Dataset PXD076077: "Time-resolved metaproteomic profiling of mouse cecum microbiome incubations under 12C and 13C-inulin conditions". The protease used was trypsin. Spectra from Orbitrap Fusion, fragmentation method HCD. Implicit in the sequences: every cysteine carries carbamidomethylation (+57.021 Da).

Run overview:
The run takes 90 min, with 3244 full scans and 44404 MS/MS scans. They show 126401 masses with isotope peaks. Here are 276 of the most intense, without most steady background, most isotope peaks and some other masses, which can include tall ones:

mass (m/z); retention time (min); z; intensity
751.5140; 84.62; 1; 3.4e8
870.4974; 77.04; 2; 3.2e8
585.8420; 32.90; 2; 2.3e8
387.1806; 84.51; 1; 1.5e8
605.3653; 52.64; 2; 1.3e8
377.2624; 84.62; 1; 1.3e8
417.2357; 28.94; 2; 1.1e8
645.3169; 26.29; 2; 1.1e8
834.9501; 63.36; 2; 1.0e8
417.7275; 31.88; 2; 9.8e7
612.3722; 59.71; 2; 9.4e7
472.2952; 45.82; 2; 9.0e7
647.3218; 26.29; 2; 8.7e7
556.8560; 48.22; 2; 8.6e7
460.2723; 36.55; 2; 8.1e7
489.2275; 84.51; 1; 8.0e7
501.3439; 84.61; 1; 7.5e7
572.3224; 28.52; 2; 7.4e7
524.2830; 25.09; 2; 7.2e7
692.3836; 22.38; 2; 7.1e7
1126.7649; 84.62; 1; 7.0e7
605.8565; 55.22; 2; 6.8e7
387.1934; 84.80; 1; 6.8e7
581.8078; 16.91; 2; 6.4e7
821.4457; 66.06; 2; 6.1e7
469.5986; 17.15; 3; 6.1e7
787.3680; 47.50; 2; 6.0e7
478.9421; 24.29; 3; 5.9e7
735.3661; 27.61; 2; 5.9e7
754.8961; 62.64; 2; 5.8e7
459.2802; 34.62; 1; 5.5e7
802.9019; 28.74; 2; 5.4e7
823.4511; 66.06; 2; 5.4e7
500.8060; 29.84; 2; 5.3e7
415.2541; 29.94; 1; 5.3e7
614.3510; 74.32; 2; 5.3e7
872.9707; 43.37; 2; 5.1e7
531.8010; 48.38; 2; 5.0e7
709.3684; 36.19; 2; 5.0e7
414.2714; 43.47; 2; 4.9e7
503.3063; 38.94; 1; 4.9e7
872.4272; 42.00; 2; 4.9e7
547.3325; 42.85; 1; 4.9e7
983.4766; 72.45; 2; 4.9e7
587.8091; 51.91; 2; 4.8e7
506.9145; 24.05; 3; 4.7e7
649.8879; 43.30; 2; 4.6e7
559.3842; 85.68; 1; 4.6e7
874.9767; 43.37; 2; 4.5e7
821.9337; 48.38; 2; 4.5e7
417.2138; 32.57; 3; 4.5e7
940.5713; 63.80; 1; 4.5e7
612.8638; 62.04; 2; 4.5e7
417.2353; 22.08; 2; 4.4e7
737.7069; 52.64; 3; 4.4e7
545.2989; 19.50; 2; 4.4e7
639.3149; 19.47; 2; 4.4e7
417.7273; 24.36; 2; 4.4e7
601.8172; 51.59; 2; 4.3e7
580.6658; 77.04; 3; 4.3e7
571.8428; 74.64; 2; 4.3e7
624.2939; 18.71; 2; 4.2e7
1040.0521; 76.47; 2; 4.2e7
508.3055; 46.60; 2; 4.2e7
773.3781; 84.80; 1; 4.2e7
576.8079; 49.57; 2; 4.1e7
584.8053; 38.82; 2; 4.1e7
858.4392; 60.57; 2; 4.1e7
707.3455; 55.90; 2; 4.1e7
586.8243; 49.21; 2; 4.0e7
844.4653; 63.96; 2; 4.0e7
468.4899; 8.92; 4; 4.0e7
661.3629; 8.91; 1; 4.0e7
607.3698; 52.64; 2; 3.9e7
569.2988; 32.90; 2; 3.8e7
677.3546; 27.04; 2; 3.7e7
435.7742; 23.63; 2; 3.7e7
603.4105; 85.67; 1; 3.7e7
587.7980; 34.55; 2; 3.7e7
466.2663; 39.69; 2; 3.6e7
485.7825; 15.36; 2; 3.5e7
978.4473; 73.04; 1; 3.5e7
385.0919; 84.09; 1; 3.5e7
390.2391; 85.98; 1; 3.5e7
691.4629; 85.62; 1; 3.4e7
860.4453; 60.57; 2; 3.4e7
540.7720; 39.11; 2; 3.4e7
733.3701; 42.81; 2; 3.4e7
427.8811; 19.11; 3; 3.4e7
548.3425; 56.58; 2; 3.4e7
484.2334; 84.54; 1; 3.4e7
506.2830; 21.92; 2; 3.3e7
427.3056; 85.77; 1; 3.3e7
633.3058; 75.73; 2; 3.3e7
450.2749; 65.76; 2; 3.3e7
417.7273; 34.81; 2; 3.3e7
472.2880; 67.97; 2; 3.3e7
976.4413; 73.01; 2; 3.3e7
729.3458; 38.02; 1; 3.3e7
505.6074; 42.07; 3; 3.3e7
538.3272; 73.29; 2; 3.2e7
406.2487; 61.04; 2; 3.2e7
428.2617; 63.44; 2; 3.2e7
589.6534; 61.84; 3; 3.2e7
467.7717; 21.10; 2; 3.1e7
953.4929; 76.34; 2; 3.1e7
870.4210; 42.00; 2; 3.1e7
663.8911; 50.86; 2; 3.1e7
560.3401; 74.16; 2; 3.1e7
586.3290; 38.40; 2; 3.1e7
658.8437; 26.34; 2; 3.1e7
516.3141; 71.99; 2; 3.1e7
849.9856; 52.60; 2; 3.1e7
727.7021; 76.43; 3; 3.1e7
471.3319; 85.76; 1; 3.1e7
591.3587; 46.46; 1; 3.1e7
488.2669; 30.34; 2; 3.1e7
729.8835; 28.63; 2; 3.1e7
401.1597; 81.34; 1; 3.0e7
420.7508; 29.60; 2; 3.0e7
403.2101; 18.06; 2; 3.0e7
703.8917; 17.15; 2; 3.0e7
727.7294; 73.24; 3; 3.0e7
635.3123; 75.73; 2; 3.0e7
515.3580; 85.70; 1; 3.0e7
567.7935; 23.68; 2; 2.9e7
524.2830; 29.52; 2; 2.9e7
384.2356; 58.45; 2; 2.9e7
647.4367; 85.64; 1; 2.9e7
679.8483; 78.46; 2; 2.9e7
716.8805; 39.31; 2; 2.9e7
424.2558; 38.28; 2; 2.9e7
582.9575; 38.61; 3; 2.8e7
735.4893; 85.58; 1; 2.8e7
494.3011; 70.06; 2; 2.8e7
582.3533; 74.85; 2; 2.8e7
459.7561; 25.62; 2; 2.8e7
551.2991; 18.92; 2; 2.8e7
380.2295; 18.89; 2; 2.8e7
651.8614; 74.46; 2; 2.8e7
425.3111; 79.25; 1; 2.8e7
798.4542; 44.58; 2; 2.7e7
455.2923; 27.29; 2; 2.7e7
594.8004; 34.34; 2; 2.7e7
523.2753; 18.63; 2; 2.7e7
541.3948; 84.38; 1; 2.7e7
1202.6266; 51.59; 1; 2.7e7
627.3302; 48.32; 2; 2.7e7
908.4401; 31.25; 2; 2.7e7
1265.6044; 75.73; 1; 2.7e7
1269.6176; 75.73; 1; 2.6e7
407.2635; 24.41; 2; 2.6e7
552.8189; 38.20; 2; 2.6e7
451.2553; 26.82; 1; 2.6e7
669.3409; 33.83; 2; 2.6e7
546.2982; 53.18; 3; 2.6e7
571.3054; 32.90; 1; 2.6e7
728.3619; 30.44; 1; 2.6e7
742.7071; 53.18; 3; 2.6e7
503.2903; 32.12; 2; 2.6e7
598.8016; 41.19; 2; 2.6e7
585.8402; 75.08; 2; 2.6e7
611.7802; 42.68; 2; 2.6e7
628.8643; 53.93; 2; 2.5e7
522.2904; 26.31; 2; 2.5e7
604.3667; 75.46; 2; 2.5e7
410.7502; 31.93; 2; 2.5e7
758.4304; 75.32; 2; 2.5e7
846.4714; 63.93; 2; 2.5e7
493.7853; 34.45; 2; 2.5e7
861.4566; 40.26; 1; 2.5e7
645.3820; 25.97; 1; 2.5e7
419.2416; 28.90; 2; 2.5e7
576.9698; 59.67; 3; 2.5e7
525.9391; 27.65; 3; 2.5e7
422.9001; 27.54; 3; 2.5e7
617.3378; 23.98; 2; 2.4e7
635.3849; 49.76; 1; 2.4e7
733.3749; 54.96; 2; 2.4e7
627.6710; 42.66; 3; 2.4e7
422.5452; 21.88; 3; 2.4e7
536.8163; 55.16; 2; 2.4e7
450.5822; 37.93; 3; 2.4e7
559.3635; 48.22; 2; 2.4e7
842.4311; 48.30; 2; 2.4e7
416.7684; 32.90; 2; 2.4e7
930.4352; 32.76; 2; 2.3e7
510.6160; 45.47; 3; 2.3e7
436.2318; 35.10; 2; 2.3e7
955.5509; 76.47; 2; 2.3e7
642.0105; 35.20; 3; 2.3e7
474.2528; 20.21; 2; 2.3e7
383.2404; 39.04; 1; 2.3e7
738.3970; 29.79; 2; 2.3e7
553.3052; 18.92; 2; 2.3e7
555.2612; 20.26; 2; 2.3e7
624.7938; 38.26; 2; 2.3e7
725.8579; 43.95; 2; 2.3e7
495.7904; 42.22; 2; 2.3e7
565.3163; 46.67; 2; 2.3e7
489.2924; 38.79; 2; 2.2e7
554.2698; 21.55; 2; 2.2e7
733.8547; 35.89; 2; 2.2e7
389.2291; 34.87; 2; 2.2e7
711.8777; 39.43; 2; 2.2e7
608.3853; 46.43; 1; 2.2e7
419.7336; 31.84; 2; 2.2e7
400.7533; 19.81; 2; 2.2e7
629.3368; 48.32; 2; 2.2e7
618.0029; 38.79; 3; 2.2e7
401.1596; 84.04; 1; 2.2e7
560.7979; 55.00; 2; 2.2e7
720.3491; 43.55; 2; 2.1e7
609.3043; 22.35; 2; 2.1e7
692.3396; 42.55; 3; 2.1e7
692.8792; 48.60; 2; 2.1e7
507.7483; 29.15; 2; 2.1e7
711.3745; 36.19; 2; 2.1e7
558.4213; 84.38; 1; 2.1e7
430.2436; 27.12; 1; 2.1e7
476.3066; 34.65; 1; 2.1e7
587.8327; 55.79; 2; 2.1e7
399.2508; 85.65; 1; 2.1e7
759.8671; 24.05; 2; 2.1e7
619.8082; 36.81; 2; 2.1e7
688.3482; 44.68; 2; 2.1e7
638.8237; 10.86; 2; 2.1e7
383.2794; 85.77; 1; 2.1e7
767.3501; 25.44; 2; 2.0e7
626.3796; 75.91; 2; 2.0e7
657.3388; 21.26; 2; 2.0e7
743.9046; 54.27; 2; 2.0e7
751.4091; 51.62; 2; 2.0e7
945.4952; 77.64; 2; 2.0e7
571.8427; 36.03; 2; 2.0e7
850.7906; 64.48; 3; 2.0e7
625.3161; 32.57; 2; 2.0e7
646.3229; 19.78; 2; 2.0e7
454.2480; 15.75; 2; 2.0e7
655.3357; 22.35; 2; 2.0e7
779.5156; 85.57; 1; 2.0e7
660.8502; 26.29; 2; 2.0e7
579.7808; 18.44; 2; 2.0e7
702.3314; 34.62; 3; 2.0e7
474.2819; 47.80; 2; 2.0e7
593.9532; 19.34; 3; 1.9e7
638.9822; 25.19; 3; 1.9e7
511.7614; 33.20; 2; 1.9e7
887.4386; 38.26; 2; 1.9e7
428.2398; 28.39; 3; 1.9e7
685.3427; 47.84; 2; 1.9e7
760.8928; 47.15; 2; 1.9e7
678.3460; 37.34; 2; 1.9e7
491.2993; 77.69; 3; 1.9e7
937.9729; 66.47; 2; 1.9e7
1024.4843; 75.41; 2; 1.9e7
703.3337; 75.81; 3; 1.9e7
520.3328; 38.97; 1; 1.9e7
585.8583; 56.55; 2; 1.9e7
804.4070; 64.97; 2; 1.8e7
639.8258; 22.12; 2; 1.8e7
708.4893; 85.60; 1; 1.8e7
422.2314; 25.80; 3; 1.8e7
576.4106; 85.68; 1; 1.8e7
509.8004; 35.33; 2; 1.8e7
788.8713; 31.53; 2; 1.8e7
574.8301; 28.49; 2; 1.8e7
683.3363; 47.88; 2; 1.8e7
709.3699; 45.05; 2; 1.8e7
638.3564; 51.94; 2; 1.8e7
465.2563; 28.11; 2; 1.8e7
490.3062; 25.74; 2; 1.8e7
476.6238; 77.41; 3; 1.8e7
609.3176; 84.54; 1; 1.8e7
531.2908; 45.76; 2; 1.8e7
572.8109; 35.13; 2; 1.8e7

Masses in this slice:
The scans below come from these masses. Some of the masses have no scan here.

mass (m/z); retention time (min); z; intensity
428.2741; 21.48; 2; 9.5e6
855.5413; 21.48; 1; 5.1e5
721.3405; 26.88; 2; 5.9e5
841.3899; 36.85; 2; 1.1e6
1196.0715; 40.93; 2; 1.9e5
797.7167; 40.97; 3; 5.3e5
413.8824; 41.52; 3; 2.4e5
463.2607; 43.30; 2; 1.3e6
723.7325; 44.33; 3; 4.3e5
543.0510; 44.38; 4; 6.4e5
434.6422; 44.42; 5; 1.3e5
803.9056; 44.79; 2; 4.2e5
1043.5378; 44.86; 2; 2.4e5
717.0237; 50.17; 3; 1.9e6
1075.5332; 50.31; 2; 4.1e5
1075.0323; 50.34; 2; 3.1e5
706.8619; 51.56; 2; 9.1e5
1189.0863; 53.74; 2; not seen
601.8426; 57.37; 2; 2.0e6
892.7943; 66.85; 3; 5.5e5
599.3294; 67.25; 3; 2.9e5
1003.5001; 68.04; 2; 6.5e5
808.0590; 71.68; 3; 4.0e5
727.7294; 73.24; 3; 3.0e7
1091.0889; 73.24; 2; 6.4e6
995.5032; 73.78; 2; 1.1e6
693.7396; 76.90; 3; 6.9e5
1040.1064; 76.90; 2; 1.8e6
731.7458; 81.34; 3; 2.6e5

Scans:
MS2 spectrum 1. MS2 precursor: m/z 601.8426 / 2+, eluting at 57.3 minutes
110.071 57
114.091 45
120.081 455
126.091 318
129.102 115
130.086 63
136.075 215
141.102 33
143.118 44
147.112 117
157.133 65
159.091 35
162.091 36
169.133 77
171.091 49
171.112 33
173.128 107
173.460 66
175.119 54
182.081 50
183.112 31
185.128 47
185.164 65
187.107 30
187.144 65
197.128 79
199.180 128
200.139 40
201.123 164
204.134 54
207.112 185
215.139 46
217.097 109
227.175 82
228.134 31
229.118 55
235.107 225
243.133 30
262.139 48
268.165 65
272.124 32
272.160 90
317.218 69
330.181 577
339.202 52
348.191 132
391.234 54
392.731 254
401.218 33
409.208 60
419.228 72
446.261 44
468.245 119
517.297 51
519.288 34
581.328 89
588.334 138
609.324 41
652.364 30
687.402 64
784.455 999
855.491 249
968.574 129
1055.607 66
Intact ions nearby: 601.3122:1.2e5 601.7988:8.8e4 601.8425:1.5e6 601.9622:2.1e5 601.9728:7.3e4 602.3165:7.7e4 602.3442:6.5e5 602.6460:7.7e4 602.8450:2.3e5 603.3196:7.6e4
Assignment: FSLAPVAAELGK
Reliability: 99%
Labelled peaks: 120.081 (F immonium) | 129.102 (y(1)-H2O) | 130.086 (y(1)-NH3) | 143.118 (int(VA-CO)) | 147.112 (y(1)) | 157.133 (int(LA-CO)) | 169.133 (int(PV-CO)) | 171.112 (int(VA)) | 173.128 (int(SL-CO)) | 183.112 (int(SL-H2O)) | 185.128 (int(LA)) | 187.107 (y(2)-NH3) | 197.128 (int(PV)) | 201.123 (int(SL)) | 204.134 (y(2)) | 207.112 (a(2)) | 215.139 (int(EL-CO)) | 217.097 (b(2)-H2O) | 235.107 (b(2)) | 243.133 (int(EL)) | 268.165 (int(APV)) | 272.124 (int(AAE)) | 272.160 (int(SLA)) | 317.218 (y(3)) | 330.181 (b(3)-H2O) | 339.202 (int(APVA)) | 348.191 (b(3)) | 391.234 (a(4)) | 392.731 (y(8)++) | 401.218 (b(4)-H2O) | 419.228 (b(4)) | 446.261 (y(4)) | 468.245 (int(PVAAE)) | 517.297 (y(5)) | 581.328 (int(PVAAEL)) | 588.334 (y(6)) | 687.402 (y(7)) | 784.455 (y(8)) | 855.491 (y(9)) | 968.574 (y(10)) | 1055.607 (y(11))

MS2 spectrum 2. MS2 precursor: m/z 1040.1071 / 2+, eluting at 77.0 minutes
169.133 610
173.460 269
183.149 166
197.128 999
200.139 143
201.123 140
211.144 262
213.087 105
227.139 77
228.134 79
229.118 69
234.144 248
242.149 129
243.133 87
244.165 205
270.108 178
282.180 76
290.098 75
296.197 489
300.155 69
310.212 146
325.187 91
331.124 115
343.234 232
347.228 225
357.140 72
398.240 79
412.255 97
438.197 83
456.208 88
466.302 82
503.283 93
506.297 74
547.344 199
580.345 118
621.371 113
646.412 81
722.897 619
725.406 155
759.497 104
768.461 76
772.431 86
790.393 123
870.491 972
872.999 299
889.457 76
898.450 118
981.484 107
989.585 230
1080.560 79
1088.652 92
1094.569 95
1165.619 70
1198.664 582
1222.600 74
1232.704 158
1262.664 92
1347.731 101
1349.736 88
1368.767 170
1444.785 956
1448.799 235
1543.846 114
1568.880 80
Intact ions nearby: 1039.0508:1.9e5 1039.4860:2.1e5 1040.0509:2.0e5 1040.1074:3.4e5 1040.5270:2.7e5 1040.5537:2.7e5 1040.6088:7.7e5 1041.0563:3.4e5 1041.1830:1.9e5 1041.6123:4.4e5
Assignment: AAVVGLSLGIPVIVGATDAVEK
Reliability: 90%
Labelled peaks: 242.149 (b(3)) | 398.240 (b(5)) | 580.345 (b(7)-H2O) | 768.461 (b(9)) | 790.393 (y(8)) | 889.457 (y(9)) | 1198.664 (y(12)) | 1368.767 (y(14)) | 1568.880 (y(16))

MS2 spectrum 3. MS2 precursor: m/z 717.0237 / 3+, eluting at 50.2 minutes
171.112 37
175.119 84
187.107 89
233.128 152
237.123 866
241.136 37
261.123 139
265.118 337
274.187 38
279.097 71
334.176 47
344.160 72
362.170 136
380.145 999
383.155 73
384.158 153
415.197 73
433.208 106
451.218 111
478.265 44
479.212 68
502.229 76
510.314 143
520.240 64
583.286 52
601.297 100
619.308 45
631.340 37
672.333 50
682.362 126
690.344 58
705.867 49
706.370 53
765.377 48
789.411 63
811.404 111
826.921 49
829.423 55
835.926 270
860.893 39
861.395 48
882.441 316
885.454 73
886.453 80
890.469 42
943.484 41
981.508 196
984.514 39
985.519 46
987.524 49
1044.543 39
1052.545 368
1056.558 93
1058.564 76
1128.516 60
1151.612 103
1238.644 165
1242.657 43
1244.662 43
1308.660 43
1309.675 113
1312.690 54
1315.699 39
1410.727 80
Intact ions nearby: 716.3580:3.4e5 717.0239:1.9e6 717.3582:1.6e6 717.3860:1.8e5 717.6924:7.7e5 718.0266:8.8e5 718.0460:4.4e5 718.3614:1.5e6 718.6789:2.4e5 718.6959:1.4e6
Assignment: TYDVPYTASVAVAEGDHVVR
Reliability: 99%
Labelled peaks: 171.112 (int(VA)) | 175.119 (y(1)) | 187.107 (int(SV)) | 233.128 (int(PY-CO)) | 237.123 (a(2)) | 261.123 (int(PY)) | 265.118 (b(2)) | 274.187 (y(2)) | 279.097 (int(YD)) | 344.160 (int(PYT-H2O)) | 362.170 (int(PYT)) | 380.145 (b(3)) | 433.208 (y(8)-NH3++) | 451.218 (a(4)) | 479.212 (b(4)) | 510.314 (y(4)) | 520.240 (int(PYTAS)) | 619.308 (int(PYTASV)) | 682.362 (y(6)) | 705.867 (y(14)++) | 706.370 (y(14)++ M+1) | 811.404 (y(7)) | 826.921 (y(16)-H2O++) | 835.926 (y(16)++) | 882.441 (y(8)) | 885.454 (y(17)++) | 981.508 (y(9)) | 1052.545 (y(10)) | 1151.612 (y(11)) | 1238.644 (y(12)) | 1309.675 (y(13)) | 1410.727 (y(14))

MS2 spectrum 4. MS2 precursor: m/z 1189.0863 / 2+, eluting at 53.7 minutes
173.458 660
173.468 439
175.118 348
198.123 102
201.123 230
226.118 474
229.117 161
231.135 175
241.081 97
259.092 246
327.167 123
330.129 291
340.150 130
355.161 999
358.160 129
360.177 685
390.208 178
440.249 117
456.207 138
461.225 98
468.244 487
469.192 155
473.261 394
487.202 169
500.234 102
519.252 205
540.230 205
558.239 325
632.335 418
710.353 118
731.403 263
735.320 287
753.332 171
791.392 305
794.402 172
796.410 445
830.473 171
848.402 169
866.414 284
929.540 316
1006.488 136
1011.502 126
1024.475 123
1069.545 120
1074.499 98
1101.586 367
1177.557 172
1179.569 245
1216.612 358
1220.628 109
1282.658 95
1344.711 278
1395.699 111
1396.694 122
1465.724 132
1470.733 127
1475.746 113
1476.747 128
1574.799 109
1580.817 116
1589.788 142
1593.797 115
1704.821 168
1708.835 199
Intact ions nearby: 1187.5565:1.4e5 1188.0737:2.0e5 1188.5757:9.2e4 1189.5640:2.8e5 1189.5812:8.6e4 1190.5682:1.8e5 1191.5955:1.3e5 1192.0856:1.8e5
Assignment: EVEEAIDNMKDGDVVVLENTR selected as M+2
Reliability: 90%
Labelled peaks: 175.118 (y(1)) | 201.123 (a(2)) | 229.117 (b(2)) | 330.129 (int(EEA)) | 340.150 (b(3)-H2O) | 358.160 (b(3)) | 390.208 (y(3)) | 469.192 (b(4)-H2O) | 487.202 (b(4)) | 519.252 (y(4)) | 540.230 (b(5)-H2O) | 558.239 (b(5)) | 632.335 (y(5)) | 731.403 (y(6)) | 830.473 (y(7)) | 929.540 (y(8)) | 1101.586 (y(10)) | 1216.612 (y(11)) | 1344.711 (y(12)) | 1475.746 (y(13)) | 1476.747 (y(13) M+1) | 1589.788 (y(14)) | 1704.821 (y(15))

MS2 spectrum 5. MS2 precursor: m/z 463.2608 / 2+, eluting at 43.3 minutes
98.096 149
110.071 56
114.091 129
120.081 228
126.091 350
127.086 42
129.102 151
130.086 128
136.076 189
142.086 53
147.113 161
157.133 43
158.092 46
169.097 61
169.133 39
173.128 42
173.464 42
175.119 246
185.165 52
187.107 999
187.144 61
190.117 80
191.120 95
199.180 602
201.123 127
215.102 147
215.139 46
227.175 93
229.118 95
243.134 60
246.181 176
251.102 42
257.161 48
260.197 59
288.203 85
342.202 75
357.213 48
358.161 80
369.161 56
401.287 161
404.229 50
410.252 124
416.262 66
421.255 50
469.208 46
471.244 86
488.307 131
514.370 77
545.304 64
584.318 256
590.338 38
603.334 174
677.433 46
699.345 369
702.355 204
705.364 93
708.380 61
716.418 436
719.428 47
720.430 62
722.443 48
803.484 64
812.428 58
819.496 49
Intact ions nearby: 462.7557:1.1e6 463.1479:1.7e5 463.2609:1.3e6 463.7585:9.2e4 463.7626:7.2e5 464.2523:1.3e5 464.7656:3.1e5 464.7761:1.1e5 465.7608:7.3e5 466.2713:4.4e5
Assignment: LIDYFVR
Reliability: 85%
Labelled peaks: 120.081 (F immonium) | 136.076 (Y immonium) | 158.092 (y(1)-NH3) | 175.119 (y(1)) | 199.180 (a(2)) | 227.175 (b(2)) | 257.161 (y(2)-NH3) | 342.202 (b(3)) | 404.229 (y(3)-NH3) | 421.255 (y(3)) | 584.318 (y(4)) | 699.345 (y(5)) | 812.428 (y(6))

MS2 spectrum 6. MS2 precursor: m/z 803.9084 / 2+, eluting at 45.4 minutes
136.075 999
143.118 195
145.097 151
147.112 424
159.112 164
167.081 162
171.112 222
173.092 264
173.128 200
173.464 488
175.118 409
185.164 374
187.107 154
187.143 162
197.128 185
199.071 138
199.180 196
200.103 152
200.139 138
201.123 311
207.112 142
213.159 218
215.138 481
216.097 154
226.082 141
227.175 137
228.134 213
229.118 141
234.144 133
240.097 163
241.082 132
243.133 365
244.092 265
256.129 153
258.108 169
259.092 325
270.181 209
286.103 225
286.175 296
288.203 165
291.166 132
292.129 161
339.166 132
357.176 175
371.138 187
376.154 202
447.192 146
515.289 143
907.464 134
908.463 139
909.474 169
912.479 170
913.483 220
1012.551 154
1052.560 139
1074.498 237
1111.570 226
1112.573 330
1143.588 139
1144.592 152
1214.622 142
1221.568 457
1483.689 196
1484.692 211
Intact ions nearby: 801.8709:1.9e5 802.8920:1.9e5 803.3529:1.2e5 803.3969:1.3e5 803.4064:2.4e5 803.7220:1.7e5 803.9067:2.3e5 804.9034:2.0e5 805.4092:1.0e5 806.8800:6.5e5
Assignment: unknown

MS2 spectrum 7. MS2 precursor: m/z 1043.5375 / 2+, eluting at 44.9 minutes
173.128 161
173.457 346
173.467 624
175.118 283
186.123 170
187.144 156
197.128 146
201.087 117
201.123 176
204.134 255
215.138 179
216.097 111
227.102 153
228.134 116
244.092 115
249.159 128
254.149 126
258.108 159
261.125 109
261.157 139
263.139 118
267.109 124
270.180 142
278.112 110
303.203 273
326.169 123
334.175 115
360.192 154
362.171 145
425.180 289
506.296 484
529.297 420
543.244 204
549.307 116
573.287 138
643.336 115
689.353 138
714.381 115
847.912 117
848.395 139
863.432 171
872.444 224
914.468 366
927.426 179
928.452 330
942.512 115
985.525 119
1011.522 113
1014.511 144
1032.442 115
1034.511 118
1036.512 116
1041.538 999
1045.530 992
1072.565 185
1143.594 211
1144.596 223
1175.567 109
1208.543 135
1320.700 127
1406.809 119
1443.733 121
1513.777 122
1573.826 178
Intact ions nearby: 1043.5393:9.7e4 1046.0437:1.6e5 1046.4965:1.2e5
Assignment: TKDDIEQIASISAANPEVGK
Reliability: 99%
Labelled peaks: 186.123 (y(2)-H2O) | 204.134 (y(2)) | 303.203 (y(3)) | 529.297 (y(5)) | 573.287 (b(5)) | 643.336 (y(6)) | 714.381 (y(7)) | 872.444 (y(9)) | 985.525 (y(10)) | 1014.511 (b(9)) | 1034.511 (p-H2O++) | 1072.565 (y(11)) | 1143.594 (y(12)) | 1144.596 (y(12) M+1) | 1443.733 (b(14)) | 1513.777 (y(15))

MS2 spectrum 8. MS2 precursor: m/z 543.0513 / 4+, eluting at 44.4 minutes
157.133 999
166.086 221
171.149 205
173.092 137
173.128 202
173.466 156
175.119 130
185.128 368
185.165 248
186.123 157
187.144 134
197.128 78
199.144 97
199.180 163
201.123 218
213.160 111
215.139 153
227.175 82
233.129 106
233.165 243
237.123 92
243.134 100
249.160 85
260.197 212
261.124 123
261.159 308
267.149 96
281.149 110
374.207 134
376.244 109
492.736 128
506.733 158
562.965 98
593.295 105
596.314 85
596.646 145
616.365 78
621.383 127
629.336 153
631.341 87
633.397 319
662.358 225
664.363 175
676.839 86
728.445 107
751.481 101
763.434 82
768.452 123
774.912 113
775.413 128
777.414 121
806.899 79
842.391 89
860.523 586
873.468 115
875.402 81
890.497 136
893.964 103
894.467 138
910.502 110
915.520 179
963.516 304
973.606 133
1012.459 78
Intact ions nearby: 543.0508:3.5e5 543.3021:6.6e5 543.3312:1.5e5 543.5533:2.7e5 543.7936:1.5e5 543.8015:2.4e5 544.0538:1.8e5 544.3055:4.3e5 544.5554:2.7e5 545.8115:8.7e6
Assignment: ALVVTHGHEDHIGGIPYLLK
Reliability: 90%
Labelled peaks: 157.133 (a(2)) | 185.128 (b(2)) | 187.144 (y(3)++) | 260.197 (y(2)) | 374.207 (int(IPY)) | 596.314 (y(16)+++) | 596.646 (y(16)+++ M+1) | 616.365 (y(5)-NH3) | 629.336 (y(17)+++) | 633.397 (y(5)) | 662.358 (y(18)+++) | 774.912 (y(14)++) | 775.413 (y(14)++ M+1) | 860.523 (y(8)) | 893.964 (y(16)++) | 894.467 (y(16)++ M+1) | 973.606 (y(9))

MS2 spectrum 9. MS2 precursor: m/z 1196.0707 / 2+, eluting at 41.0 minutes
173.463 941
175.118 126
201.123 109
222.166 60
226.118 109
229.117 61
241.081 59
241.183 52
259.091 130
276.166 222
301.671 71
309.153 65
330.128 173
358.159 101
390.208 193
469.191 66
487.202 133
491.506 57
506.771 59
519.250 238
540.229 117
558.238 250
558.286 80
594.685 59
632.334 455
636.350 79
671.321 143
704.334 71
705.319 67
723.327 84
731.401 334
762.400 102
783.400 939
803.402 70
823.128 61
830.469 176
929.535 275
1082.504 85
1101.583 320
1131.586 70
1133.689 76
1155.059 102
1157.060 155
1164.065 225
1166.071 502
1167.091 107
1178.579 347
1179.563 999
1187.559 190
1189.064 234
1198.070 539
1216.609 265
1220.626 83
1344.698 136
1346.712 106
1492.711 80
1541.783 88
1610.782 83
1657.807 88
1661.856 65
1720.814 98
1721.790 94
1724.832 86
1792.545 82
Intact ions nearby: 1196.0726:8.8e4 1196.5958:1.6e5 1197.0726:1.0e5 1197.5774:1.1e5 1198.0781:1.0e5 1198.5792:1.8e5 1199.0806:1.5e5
Assignment: EVEEAIDNM(+15.99)KDGDVVVLENTR
Reliability: 99%
Labelled peaks: 175.118 (y(1)) | 201.123 (a(2)) | 229.117 (b(2)) | 276.166 (y(2)) | 330.128 (int(EEA)) | 358.159 (b(3)) | 390.208 (y(3)) | 469.191 (b(4)-H2O) | 487.202 (b(4)) | 519.250 (y(4)) | 540.229 (b(5)-H2O) | 558.238 (b(5)) | 632.334 (y(5)) | 671.321 (b(6)) | 731.401 (y(6)) | 803.402 (y(14)++) | 830.469 (y(7)) | 929.535 (y(8)) | 1101.583 (y(10)) | 1164.065 (p-CH4SO++) | 1187.559 (p-NH3++) | 1216.609 (y(11)) | 1344.698 (y(12)) | 1541.783 (y(14)-CH4SO) | 1720.814 (y(15))

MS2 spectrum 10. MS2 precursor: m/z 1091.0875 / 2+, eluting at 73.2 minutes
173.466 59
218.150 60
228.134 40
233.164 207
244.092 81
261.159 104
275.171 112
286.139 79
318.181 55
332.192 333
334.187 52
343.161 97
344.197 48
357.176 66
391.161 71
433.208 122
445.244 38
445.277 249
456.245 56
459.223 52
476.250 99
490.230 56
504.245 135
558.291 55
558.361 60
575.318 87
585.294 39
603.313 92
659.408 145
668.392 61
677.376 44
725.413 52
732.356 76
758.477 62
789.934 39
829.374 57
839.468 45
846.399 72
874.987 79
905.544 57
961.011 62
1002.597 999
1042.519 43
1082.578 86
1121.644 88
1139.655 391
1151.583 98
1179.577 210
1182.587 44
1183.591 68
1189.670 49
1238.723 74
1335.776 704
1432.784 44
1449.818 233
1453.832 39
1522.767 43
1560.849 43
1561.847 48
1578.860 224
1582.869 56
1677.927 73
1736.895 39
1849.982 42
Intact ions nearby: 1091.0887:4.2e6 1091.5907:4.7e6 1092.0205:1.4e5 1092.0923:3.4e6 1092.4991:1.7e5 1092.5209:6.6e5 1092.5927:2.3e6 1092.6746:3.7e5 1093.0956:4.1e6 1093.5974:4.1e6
Assignment: FLGDAVENPVHPFVTILGGAK
Reliability: 99%
Labelled peaks: 218.150 (y(2)) | 228.134 (int(LGG)) | 233.164 (a(2)) | 244.092 (int(EN)) | 261.159 (b(2)) | 275.171 (y(3)) | 286.139 (int(LGD)) | 318.181 (b(3)) | 332.192 (y(4)) | 334.187 (int(PVH)) | 343.161 (int(VEN)) | 344.197 (int(PFV)) | 357.176 (int(LGDA)) | 433.208 (b(4)) | 445.244 (int(PFVT)) | 445.277 (y(5)) | 476.250 (a(5)) | 504.245 (b(5)) | 558.361 (y(6)) | 575.318 (a(6)) | 603.313 (b(6)) | 659.408 (y(7)) | 668.392 (y(13)++) | 677.376 (int(PVHPFV)) | 725.413 (y(14)++) | 732.356 (b(7)) | 758.477 (y(8)) | 789.934 (y(15)++) | 829.374 (b(8)-NH3) | 839.468 (y(16)++) | 846.399 (b(8)) | 874.987 (y(17)++) | 905.544 (y(9)) | 961.011 (y(19)++) | 1002.597 (y(10)) | 1042.519 (b(10)) | 1082.578 (p-NH3++) | 1121.644 (y(11)-H2O) | 1139.655 (y(11)) | 1151.583 (a(11)) | 1179.577 (b(11)) | 1238.723 (y(12)) | 1335.776 (y(13)) | 1432.784 (y(14)-NH3) | 1449.818 (y(14)) | 1522.767 (b(14)) | 1560.849 (y(15)-H2O) | 1561.847 (y(15)-NH3) | 1578.860 (y(15)) | 1677.927 (y(16)) | 1736.895 (b(16)) | 1849.982 (b(17))

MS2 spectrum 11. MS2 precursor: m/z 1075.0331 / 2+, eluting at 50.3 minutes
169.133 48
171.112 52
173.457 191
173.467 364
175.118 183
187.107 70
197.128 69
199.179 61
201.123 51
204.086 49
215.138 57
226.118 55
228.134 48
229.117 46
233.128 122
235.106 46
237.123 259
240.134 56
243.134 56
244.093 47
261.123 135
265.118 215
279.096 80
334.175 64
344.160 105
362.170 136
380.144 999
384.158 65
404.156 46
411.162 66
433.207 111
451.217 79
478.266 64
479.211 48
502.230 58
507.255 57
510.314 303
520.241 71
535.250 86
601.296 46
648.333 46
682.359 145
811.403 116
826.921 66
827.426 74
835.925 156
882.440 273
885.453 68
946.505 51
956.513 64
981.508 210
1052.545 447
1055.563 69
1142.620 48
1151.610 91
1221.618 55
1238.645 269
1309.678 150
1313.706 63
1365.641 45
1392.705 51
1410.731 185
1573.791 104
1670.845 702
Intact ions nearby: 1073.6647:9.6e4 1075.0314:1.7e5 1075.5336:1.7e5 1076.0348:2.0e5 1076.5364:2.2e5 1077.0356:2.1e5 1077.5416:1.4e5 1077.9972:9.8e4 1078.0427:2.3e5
Same neutral mass as scan 3, in a different charge state and at about the same time. Recurring here: scan 3's y(9), y(10), y(11), y(12), y(13), y(14), y(16)++ and y(17)++.
Assignment: TYDVPYTASVAVAEGDHVVR
Reliability: 99%
Labelled peaks: 169.133 (int(VP-CO)) | 171.112 (int(VA)) | 175.118 (y(1)) | 187.107 (int(SV)) | 197.128 (int(VP)) | 233.128 (int(PY-CO)) | 237.123 (a(2)) | 261.123 (int(PY)) | 265.118 (b(2)) | 279.096 (int(YD)) | 344.160 (int(PYT-H2O)) | 362.170 (int(PYT)) | 380.144 (b(3)) | 433.207 (int(PYTA)) | 451.217 (a(4)) | 479.211 (b(4)) | 510.314 (y(4)) | 520.241 (int(PYTAS)) | 682.359 (y(6)) | 811.403 (y(7)) | 826.921 (y(16)-H2O++) | 827.426 (y(16)-H2O++ M+1) | 835.925 (y(16)++) | 882.440 (y(8)) | 885.453 (y(17)++) | 981.508 (y(9)) | 1052.545 (y(10)) | 1151.610 (y(11)) | 1221.618 (y(12)-NH3) | 1238.645 (y(12)) | 1309.678 (y(13)) | 1410.731 (y(14)) | 1573.791 (y(15)) | 1670.845 (y(16))

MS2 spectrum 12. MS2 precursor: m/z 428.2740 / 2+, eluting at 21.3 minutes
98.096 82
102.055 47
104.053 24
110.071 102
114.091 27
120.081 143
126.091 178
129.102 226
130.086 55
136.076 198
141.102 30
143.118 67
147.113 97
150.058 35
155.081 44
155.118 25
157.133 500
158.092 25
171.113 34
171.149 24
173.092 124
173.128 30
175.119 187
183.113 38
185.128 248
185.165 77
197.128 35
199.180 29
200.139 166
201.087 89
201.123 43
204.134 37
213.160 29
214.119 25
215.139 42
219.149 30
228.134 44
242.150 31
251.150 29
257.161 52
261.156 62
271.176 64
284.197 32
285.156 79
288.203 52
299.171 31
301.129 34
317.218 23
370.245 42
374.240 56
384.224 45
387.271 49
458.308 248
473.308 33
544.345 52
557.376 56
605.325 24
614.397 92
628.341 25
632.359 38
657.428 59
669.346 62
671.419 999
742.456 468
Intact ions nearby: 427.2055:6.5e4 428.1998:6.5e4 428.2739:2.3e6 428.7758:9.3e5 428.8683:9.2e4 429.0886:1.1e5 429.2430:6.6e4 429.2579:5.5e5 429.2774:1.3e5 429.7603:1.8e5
Assignment: LAGGVAVIR
Reliability: 99%
Labelled peaks: 143.118 (int(VA-CO)) | 157.133 (a(2)) | 158.092 (y(1)-NH3) | 171.113 (int(VA)) | 175.119 (y(1)) | 185.128 (b(2)) | 185.165 (int(VI-CO)) | 213.160 (int(VI)) | 214.119 (int(GGV)) | 228.134 (int(GVA)) | 242.150 (b(3)) | 271.176 (y(2)-NH3) | 284.197 (int(AVI)) | 285.156 (int(AGGV)) | 288.203 (y(2)) | 299.171 (b(4)) | 370.245 (y(3)-NH3) | 387.271 (y(3)) | 458.308 (y(4)) | 557.376 (y(5)) | 614.397 (y(6)) | 671.419 (y(7)) | 742.456 (y(8))

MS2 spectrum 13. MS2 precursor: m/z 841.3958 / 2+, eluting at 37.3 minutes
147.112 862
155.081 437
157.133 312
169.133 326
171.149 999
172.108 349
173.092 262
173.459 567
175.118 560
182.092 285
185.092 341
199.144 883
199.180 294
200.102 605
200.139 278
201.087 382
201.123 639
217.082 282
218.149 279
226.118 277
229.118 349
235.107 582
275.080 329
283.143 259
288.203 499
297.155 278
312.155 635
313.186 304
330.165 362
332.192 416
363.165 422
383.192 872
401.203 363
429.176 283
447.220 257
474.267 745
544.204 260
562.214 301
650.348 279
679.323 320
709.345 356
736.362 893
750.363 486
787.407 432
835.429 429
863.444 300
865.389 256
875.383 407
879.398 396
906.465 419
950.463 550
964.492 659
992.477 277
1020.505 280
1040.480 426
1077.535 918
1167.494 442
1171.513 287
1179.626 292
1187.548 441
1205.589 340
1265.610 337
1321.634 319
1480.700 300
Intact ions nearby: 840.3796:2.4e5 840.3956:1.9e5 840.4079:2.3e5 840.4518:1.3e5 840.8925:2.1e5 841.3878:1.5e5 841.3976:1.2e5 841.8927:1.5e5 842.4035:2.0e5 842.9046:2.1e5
Assignment: DLTAIACASTSEENAK selected as M+1
Reliability: 90%
Labelled peaks: 147.112 (y(1)) | 200.139 (y(2)-H2O) | 201.123 (a(2)) | 218.149 (y(2)) | 229.118 (b(2)) | 312.155 (b(3)-H2O) | 330.165 (b(3)) | 332.192 (y(3)) | 383.192 (b(4)-H2O) | 401.203 (b(4)) | 865.389 (y(8)) | 1167.494 (y(11))

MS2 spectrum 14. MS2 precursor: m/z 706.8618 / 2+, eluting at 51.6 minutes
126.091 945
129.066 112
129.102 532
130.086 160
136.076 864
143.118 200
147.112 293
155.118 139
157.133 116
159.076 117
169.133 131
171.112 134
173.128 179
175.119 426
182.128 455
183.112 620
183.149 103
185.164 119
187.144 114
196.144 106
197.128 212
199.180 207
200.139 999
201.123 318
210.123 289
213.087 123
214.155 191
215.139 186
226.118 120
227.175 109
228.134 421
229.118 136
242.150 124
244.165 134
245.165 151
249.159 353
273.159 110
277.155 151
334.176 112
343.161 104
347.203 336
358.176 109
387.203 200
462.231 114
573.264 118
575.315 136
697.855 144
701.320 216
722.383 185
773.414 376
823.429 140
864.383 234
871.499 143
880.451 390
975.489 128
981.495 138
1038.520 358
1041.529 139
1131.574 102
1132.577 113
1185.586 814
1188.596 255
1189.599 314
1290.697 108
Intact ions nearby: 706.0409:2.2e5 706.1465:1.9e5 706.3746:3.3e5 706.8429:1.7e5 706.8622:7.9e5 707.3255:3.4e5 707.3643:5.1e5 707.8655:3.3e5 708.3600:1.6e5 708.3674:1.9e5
Assignment: QVFGTGTFLDTAR
Reliability: 99%
Labelled peaks: 175.119 (y(1)) | 200.139 (a(2)) | 210.123 (b(2)-H2O) | 228.134 (b(2)) | 347.203 (y(3)) | 358.176 (b(3)-NH3) | 462.231 (y(4)) | 573.264 (b(6)-NH3) | 575.315 (y(5)) | 697.855 (p-H2O++) | 722.383 (y(6)) | 823.429 (y(7)) | 880.451 (y(8)) | 981.495 (y(9)) | 1038.520 (y(10)) | 1185.586 (y(11))

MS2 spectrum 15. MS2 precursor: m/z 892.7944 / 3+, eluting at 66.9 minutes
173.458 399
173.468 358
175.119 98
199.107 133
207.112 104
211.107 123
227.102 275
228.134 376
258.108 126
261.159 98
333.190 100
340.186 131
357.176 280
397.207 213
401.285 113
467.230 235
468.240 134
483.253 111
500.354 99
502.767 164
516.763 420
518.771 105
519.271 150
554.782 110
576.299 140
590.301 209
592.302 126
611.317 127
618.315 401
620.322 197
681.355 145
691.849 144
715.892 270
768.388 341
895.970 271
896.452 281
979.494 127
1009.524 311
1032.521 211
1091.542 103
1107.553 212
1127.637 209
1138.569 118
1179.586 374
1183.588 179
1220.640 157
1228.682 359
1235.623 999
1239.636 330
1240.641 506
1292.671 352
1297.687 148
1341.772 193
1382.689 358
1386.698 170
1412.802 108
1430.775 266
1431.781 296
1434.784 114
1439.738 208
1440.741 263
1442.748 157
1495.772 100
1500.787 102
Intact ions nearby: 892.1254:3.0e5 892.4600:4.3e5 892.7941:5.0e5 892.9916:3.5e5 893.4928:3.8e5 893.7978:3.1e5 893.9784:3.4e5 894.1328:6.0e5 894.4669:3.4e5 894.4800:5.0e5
Assignment: APGSAVAGHANVFIFPELQSGNISYK selected as M+2
Reliability: 99%
Labelled peaks: 199.107 (y(3)++) | 227.102 (int(PE)) | 228.134 (int(NI)) | 261.159 (int(FI)) | 340.186 (int(PEL)) | 397.207 (y(3)) | 467.230 (b(11)++) | 483.253 (b(6)) | 516.763 (b(12)++) | 590.301 (b(13)++) | 611.317 (b(8)) | 618.315 (y(11)++) | 681.355 (y(6)) | 691.849 (y(12)++) | 768.388 (y(7)) | 896.452 (y(8)) | 1009.524 (y(9)) | 1032.521 (b(12)) | 1138.569 (y(10)) | 1179.586 (b(13)) | 1235.623 (y(11)) | 1292.671 (b(14)) | 1382.689 (y(12)) | 1439.738 (b(15)) | 1440.741 (b(15) M+1) | 1495.772 (y(13))

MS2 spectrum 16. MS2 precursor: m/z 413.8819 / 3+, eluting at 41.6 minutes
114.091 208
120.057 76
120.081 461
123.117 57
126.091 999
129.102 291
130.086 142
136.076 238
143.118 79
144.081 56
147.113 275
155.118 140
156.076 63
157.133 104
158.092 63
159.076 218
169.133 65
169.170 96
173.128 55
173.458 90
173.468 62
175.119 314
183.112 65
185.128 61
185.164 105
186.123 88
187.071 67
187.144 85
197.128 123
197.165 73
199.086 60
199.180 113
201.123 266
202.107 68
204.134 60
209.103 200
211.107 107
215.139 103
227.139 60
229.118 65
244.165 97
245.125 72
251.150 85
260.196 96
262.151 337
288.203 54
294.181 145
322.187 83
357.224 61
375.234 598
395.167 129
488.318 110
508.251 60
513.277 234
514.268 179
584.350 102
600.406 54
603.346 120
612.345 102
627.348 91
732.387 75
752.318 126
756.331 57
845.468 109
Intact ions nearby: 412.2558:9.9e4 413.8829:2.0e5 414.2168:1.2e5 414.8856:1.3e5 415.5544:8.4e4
Assignment: DAAHLEDILSR
Reliability: 99%
Labelled peaks: 158.092 (y(1)-NH3) | 159.076 (a(2)) | 175.119 (y(1)) | 187.071 (b(2)) | 245.125 (y(2)-NH3) | 262.151 (y(2)) | 322.187 (int(AHL)) | 357.224 (y(3)-H2O) | 375.234 (y(3)) | 395.167 (b(4)) | 488.318 (y(4)) | 508.251 (b(5)) | 603.346 (y(5)) | 732.387 (y(6)) | 752.318 (b(7)) | 845.468 (y(7))

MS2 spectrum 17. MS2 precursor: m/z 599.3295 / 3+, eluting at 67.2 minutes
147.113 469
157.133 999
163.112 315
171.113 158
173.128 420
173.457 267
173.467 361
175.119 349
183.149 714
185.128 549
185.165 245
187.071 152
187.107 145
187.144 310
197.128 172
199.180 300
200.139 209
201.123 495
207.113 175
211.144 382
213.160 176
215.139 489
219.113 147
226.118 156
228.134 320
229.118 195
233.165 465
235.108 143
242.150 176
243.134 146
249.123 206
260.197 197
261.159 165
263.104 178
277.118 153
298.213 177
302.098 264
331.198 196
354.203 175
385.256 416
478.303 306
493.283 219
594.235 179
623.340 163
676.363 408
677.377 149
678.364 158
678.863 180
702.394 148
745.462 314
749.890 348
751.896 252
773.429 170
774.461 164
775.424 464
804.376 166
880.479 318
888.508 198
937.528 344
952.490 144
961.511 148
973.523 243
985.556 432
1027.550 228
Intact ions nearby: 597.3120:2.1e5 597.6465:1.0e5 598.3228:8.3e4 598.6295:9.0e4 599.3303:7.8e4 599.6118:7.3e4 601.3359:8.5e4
Assignment: AIIFN(+0.98)GEIYNFKPLR
Reliability: 90%
Labelled peaks: 157.133 (a(2)) | 175.119 (y(1)) | 185.128 (b(2)) | 298.213 (b(3)) | 302.098 (int(N(+0.98)GE)) | 385.256 (y(3)) | 676.363 (y(11)++) | 749.890 (y(12)++) | 774.461 (y(6)) | 937.528 (y(7))

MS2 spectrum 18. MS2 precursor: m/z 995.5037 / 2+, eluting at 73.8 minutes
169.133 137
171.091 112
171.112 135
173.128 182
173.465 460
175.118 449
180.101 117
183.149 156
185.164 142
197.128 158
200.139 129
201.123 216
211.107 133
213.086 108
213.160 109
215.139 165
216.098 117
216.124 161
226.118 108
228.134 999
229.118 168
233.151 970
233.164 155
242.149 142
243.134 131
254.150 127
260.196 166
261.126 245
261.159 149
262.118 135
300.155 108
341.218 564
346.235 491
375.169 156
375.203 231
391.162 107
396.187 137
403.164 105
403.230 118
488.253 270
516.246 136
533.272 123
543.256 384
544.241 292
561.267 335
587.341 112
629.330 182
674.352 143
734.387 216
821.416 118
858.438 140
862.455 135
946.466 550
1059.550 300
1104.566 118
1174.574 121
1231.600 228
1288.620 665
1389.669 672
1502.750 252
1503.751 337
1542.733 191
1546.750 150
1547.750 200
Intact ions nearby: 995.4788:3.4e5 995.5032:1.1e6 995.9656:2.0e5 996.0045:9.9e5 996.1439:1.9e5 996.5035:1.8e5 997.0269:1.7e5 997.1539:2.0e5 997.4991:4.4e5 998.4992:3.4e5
Assignment: LNIM(+15.99)LTGGDLPDSMILDR
Reliability: 99%
Labelled peaks: 175.118 (y(1)) | 200.139 (a(2)) | 211.107 (b(2)-NH3) | 216.098 (int(TGG)) | 228.134 (b(2)) | 341.218 (b(3)) | 375.169 (int(NIM(+15.99))) | 403.230 (y(3)) | 488.253 (b(4)) | 544.241 (int(PDSMI)) | 734.387 (y(6)) | 946.466 (y(8)) | 1059.550 (y(9)) | 1174.574 (y(10)) | 1231.600 (y(11)) | 1288.620 (y(12)) | 1389.669 (y(13)) | 1502.750 (y(14)) | 1503.751 (y(14) M+1)

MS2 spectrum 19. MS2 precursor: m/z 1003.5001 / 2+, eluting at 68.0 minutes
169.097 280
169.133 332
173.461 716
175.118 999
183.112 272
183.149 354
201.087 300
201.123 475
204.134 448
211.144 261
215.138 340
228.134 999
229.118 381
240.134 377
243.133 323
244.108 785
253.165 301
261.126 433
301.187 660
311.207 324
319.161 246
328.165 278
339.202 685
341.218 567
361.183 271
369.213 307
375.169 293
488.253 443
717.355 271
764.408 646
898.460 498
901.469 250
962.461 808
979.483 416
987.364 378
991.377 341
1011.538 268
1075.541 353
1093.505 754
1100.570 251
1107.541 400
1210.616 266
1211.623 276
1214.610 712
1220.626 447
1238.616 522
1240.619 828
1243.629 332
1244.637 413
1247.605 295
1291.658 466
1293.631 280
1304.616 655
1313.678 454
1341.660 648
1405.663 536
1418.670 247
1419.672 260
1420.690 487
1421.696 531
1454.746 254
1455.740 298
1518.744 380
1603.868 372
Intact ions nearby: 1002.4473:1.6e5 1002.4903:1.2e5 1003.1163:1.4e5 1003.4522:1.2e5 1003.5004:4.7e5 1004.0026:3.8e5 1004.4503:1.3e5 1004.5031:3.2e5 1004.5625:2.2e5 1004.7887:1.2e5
Relative to scan 18, the neutral mass is about 15.99 Da heavier. Recurring here: that scan's b(2), b(3), b(4) and y(1). Moved by the same mass: that scan's y(8) to 962.461, y(9) to 1075.541, y(12) to 1304.616, y(13) to 1405.663, y(14) to 1518.744.
Assignment: LNIM(+15.99)LTGGDLPDSM(+15.99)ILDR
Reliability: 99%
Labelled peaks: 175.118 (y(1)) | 228.134 (b(2)) | 341.218 (b(3)) | 375.169 (int(NIM(+15.99))) | 488.253 (b(4)) | 898.460 (y(8)-CH4SO) | 962.461 (y(8)) | 1011.538 (y(9)-CH4SO) | 1075.541 (y(9)) | 1238.616 (b(12)-H2O) | 1240.619 (y(12)-CH4SO) | 1304.616 (y(12)) | 1341.660 (y(13)-CH4SO) | 1405.663 (y(13)) | 1454.746 (y(14)-CH4SO) | 1455.740 (y(14)-CH4SO M+1) | 1518.744 (y(14))
Probable co-eluting peptide: LMGEFLVNAQGEDVVAGVR (2+), giving 901.469 (y(9)) | 1100.570 (y(11)) | 1214.610 (y(12)) | 1313.678 (y(13))

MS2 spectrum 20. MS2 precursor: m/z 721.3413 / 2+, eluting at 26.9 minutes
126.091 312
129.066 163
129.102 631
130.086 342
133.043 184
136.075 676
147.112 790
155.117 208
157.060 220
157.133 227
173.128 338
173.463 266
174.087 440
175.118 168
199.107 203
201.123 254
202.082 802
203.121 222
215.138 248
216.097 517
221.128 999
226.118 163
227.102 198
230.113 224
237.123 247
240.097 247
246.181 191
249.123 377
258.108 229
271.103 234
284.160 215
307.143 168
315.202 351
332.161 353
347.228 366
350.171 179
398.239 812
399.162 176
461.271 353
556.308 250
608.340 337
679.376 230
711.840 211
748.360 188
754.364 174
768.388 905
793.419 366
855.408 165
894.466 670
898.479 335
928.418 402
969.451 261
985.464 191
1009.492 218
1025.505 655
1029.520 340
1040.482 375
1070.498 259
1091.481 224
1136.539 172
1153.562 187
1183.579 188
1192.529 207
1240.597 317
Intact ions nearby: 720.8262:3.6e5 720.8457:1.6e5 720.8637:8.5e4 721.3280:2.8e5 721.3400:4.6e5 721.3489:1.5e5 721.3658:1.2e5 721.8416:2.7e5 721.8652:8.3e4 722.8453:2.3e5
Assignment: NSSQMTNAFNTVK
Reliability: 99%
Labelled peaks: 129.102 (y(1)-H2O) | 130.086 (y(1)-NH3) | 147.112 (y(1)) | 174.087 (a(2)) | 202.082 (b(2)) | 246.181 (y(2)) | 271.103 (b(3)-H2O) | 347.228 (y(3)) | 399.162 (b(4)-H2O) | 461.271 (y(4)) | 608.340 (y(5)) | 679.376 (y(6)) | 793.419 (y(7)) | 894.466 (y(8)) | 1025.505 (y(9)) | 1136.539 (y(10)-NH3) | 1153.562 (y(10)) | 1240.597 (y(11))

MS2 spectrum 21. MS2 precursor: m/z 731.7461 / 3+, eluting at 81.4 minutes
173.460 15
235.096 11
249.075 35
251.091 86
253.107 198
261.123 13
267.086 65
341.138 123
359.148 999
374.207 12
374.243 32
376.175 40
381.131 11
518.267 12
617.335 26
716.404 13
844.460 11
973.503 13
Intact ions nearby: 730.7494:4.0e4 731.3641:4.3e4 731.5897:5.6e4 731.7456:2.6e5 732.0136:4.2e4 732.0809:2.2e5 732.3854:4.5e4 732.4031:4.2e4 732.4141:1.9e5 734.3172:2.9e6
Assignment: none found

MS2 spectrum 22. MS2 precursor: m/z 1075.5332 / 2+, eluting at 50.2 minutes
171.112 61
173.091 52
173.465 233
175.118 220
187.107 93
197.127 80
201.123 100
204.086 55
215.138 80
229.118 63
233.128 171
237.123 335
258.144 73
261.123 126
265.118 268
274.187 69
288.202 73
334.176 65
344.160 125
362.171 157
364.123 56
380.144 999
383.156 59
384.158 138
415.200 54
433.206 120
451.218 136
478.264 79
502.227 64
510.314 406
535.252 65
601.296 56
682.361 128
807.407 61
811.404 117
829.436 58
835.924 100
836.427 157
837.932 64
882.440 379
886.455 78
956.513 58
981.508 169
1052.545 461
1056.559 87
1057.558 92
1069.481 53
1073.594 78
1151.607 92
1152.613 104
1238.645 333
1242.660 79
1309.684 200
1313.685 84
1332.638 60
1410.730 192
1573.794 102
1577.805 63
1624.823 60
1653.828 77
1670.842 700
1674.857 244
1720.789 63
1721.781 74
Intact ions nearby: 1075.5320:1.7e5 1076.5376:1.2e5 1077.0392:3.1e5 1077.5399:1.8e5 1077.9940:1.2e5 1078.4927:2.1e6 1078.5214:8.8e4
Assignment: TYDVPYTASVAVAEGDHVVR selected as M+1
Reliability: 99%
Labelled peaks: 171.112 (int(VA)) | 173.091 (int(TA)) | 175.118 (y(1)) | 187.107 (int(SV)) | 197.127 (int(VP)) | 233.128 (int(PY-CO)) | 237.123 (a(2)) | 258.144 (int(ASV)) | 261.123 (int(PY)) | 265.118 (b(2)) | 274.187 (y(2)) | 344.160 (int(PYT-H2O)) | 362.171 (int(PYT)) | 380.144 (b(3)) | 433.206 (int(PYTA)) | 510.314 (y(4)) | 682.361 (y(6)) | 811.404 (y(7)) | 835.924 (y(16)++) | 836.427 (y(16)++ M+1) | 882.440 (y(8)) | 981.508 (y(9)) | 1052.545 (y(10)) | 1151.607 (y(11)) | 1152.613 (y(11) M+1) | 1238.645 (y(12)) | 1309.684 (y(13)) | 1410.730 (y(14)) | 1573.794 (y(15)) | 1653.828 (y(16)-NH3) | 1670.842 (y(16))

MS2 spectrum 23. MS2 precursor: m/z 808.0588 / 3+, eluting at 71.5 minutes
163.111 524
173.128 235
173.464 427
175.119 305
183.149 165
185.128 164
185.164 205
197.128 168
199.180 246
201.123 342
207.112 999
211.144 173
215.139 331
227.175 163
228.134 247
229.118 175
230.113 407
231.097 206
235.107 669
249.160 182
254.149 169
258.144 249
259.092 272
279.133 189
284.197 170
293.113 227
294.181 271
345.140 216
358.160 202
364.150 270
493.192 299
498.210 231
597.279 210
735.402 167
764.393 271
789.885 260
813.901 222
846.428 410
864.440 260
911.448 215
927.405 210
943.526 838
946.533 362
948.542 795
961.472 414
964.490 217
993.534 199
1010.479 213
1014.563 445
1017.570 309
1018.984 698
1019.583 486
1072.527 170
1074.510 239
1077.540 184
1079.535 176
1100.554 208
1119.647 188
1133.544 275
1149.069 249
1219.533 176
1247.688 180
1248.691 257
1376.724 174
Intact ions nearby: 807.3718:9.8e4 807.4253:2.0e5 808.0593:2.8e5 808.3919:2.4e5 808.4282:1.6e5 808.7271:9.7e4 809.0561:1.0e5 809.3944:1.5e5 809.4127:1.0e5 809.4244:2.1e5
Assignment: GVTQDTELDENDLKELAEQFK
Reliability: 90%
Labelled peaks: 258.144 (b(3)) | 294.181 (y(2)) | 735.402 (y(6)) | 789.885 (y(13)++) | 846.428 (y(14)++) | 864.440 (y(7)) | 961.472 (y(16)++) | 1010.479 (y(17)-NH3++) | 1018.984 (y(17)++) | 1074.510 (y(18)-NH3++) | 1133.544 (y(19)++)

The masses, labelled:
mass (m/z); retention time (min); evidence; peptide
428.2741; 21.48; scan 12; LAGGVAVIR
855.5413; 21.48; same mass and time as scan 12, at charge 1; LAGGVAVIR
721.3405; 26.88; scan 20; NSSQMTNAFNTVK
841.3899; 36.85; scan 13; DLTAIACASTSEENAK selected as M+1
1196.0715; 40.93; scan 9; EVEEAIDNM(+15.99)KDGDVVVLENTR
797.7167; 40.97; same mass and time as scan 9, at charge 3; EVEEAIDNM(+15.99)KDGDVVVLENTR
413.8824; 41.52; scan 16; DAAHLEDILSR
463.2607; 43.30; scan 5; LIDYFVR
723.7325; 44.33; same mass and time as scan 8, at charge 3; ALVVTHGHEDHIGGIPYLLK
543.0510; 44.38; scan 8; ALVVTHGHEDHIGGIPYLLK
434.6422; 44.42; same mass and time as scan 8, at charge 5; ALVVTHGHEDHIGGIPYLLK
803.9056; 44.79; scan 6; unassigned
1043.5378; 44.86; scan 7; TKDDIEQIASISAANPEVGK
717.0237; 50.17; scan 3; TYDVPYTASVAVAEGDHVVR
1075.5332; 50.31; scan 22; TYDVPYTASVAVAEGDHVVR selected as M+1
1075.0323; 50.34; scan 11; TYDVPYTASVAVAEGDHVVR
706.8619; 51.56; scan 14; QVFGTGTFLDTAR
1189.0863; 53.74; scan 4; EVEEAIDNMKDGDVVVLENTR selected as M+2
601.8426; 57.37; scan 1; FSLAPVAAELGK
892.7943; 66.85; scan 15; APGSAVAGHANVFIFPELQSGNISYK selected as M+2
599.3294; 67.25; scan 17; AIIFN(+0.98)GEIYNFKPLR
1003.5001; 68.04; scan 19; LNIM(+15.99)LTGGDLPDSM(+15.99)ILDR
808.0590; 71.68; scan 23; GVTQDTELDENDLKELAEQFK
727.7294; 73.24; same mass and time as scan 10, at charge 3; FLGDAVENPVHPFVTILGGAK
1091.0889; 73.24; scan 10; FLGDAVENPVHPFVTILGGAK
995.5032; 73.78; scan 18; LNIM(+15.99)LTGGDLPDSMILDR
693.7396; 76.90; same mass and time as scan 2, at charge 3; AAVVGLSLGIPVIVGATDAVEK
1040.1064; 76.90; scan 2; AAVVGLSLGIPVIVGATDAVEK
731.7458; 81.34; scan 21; unassigned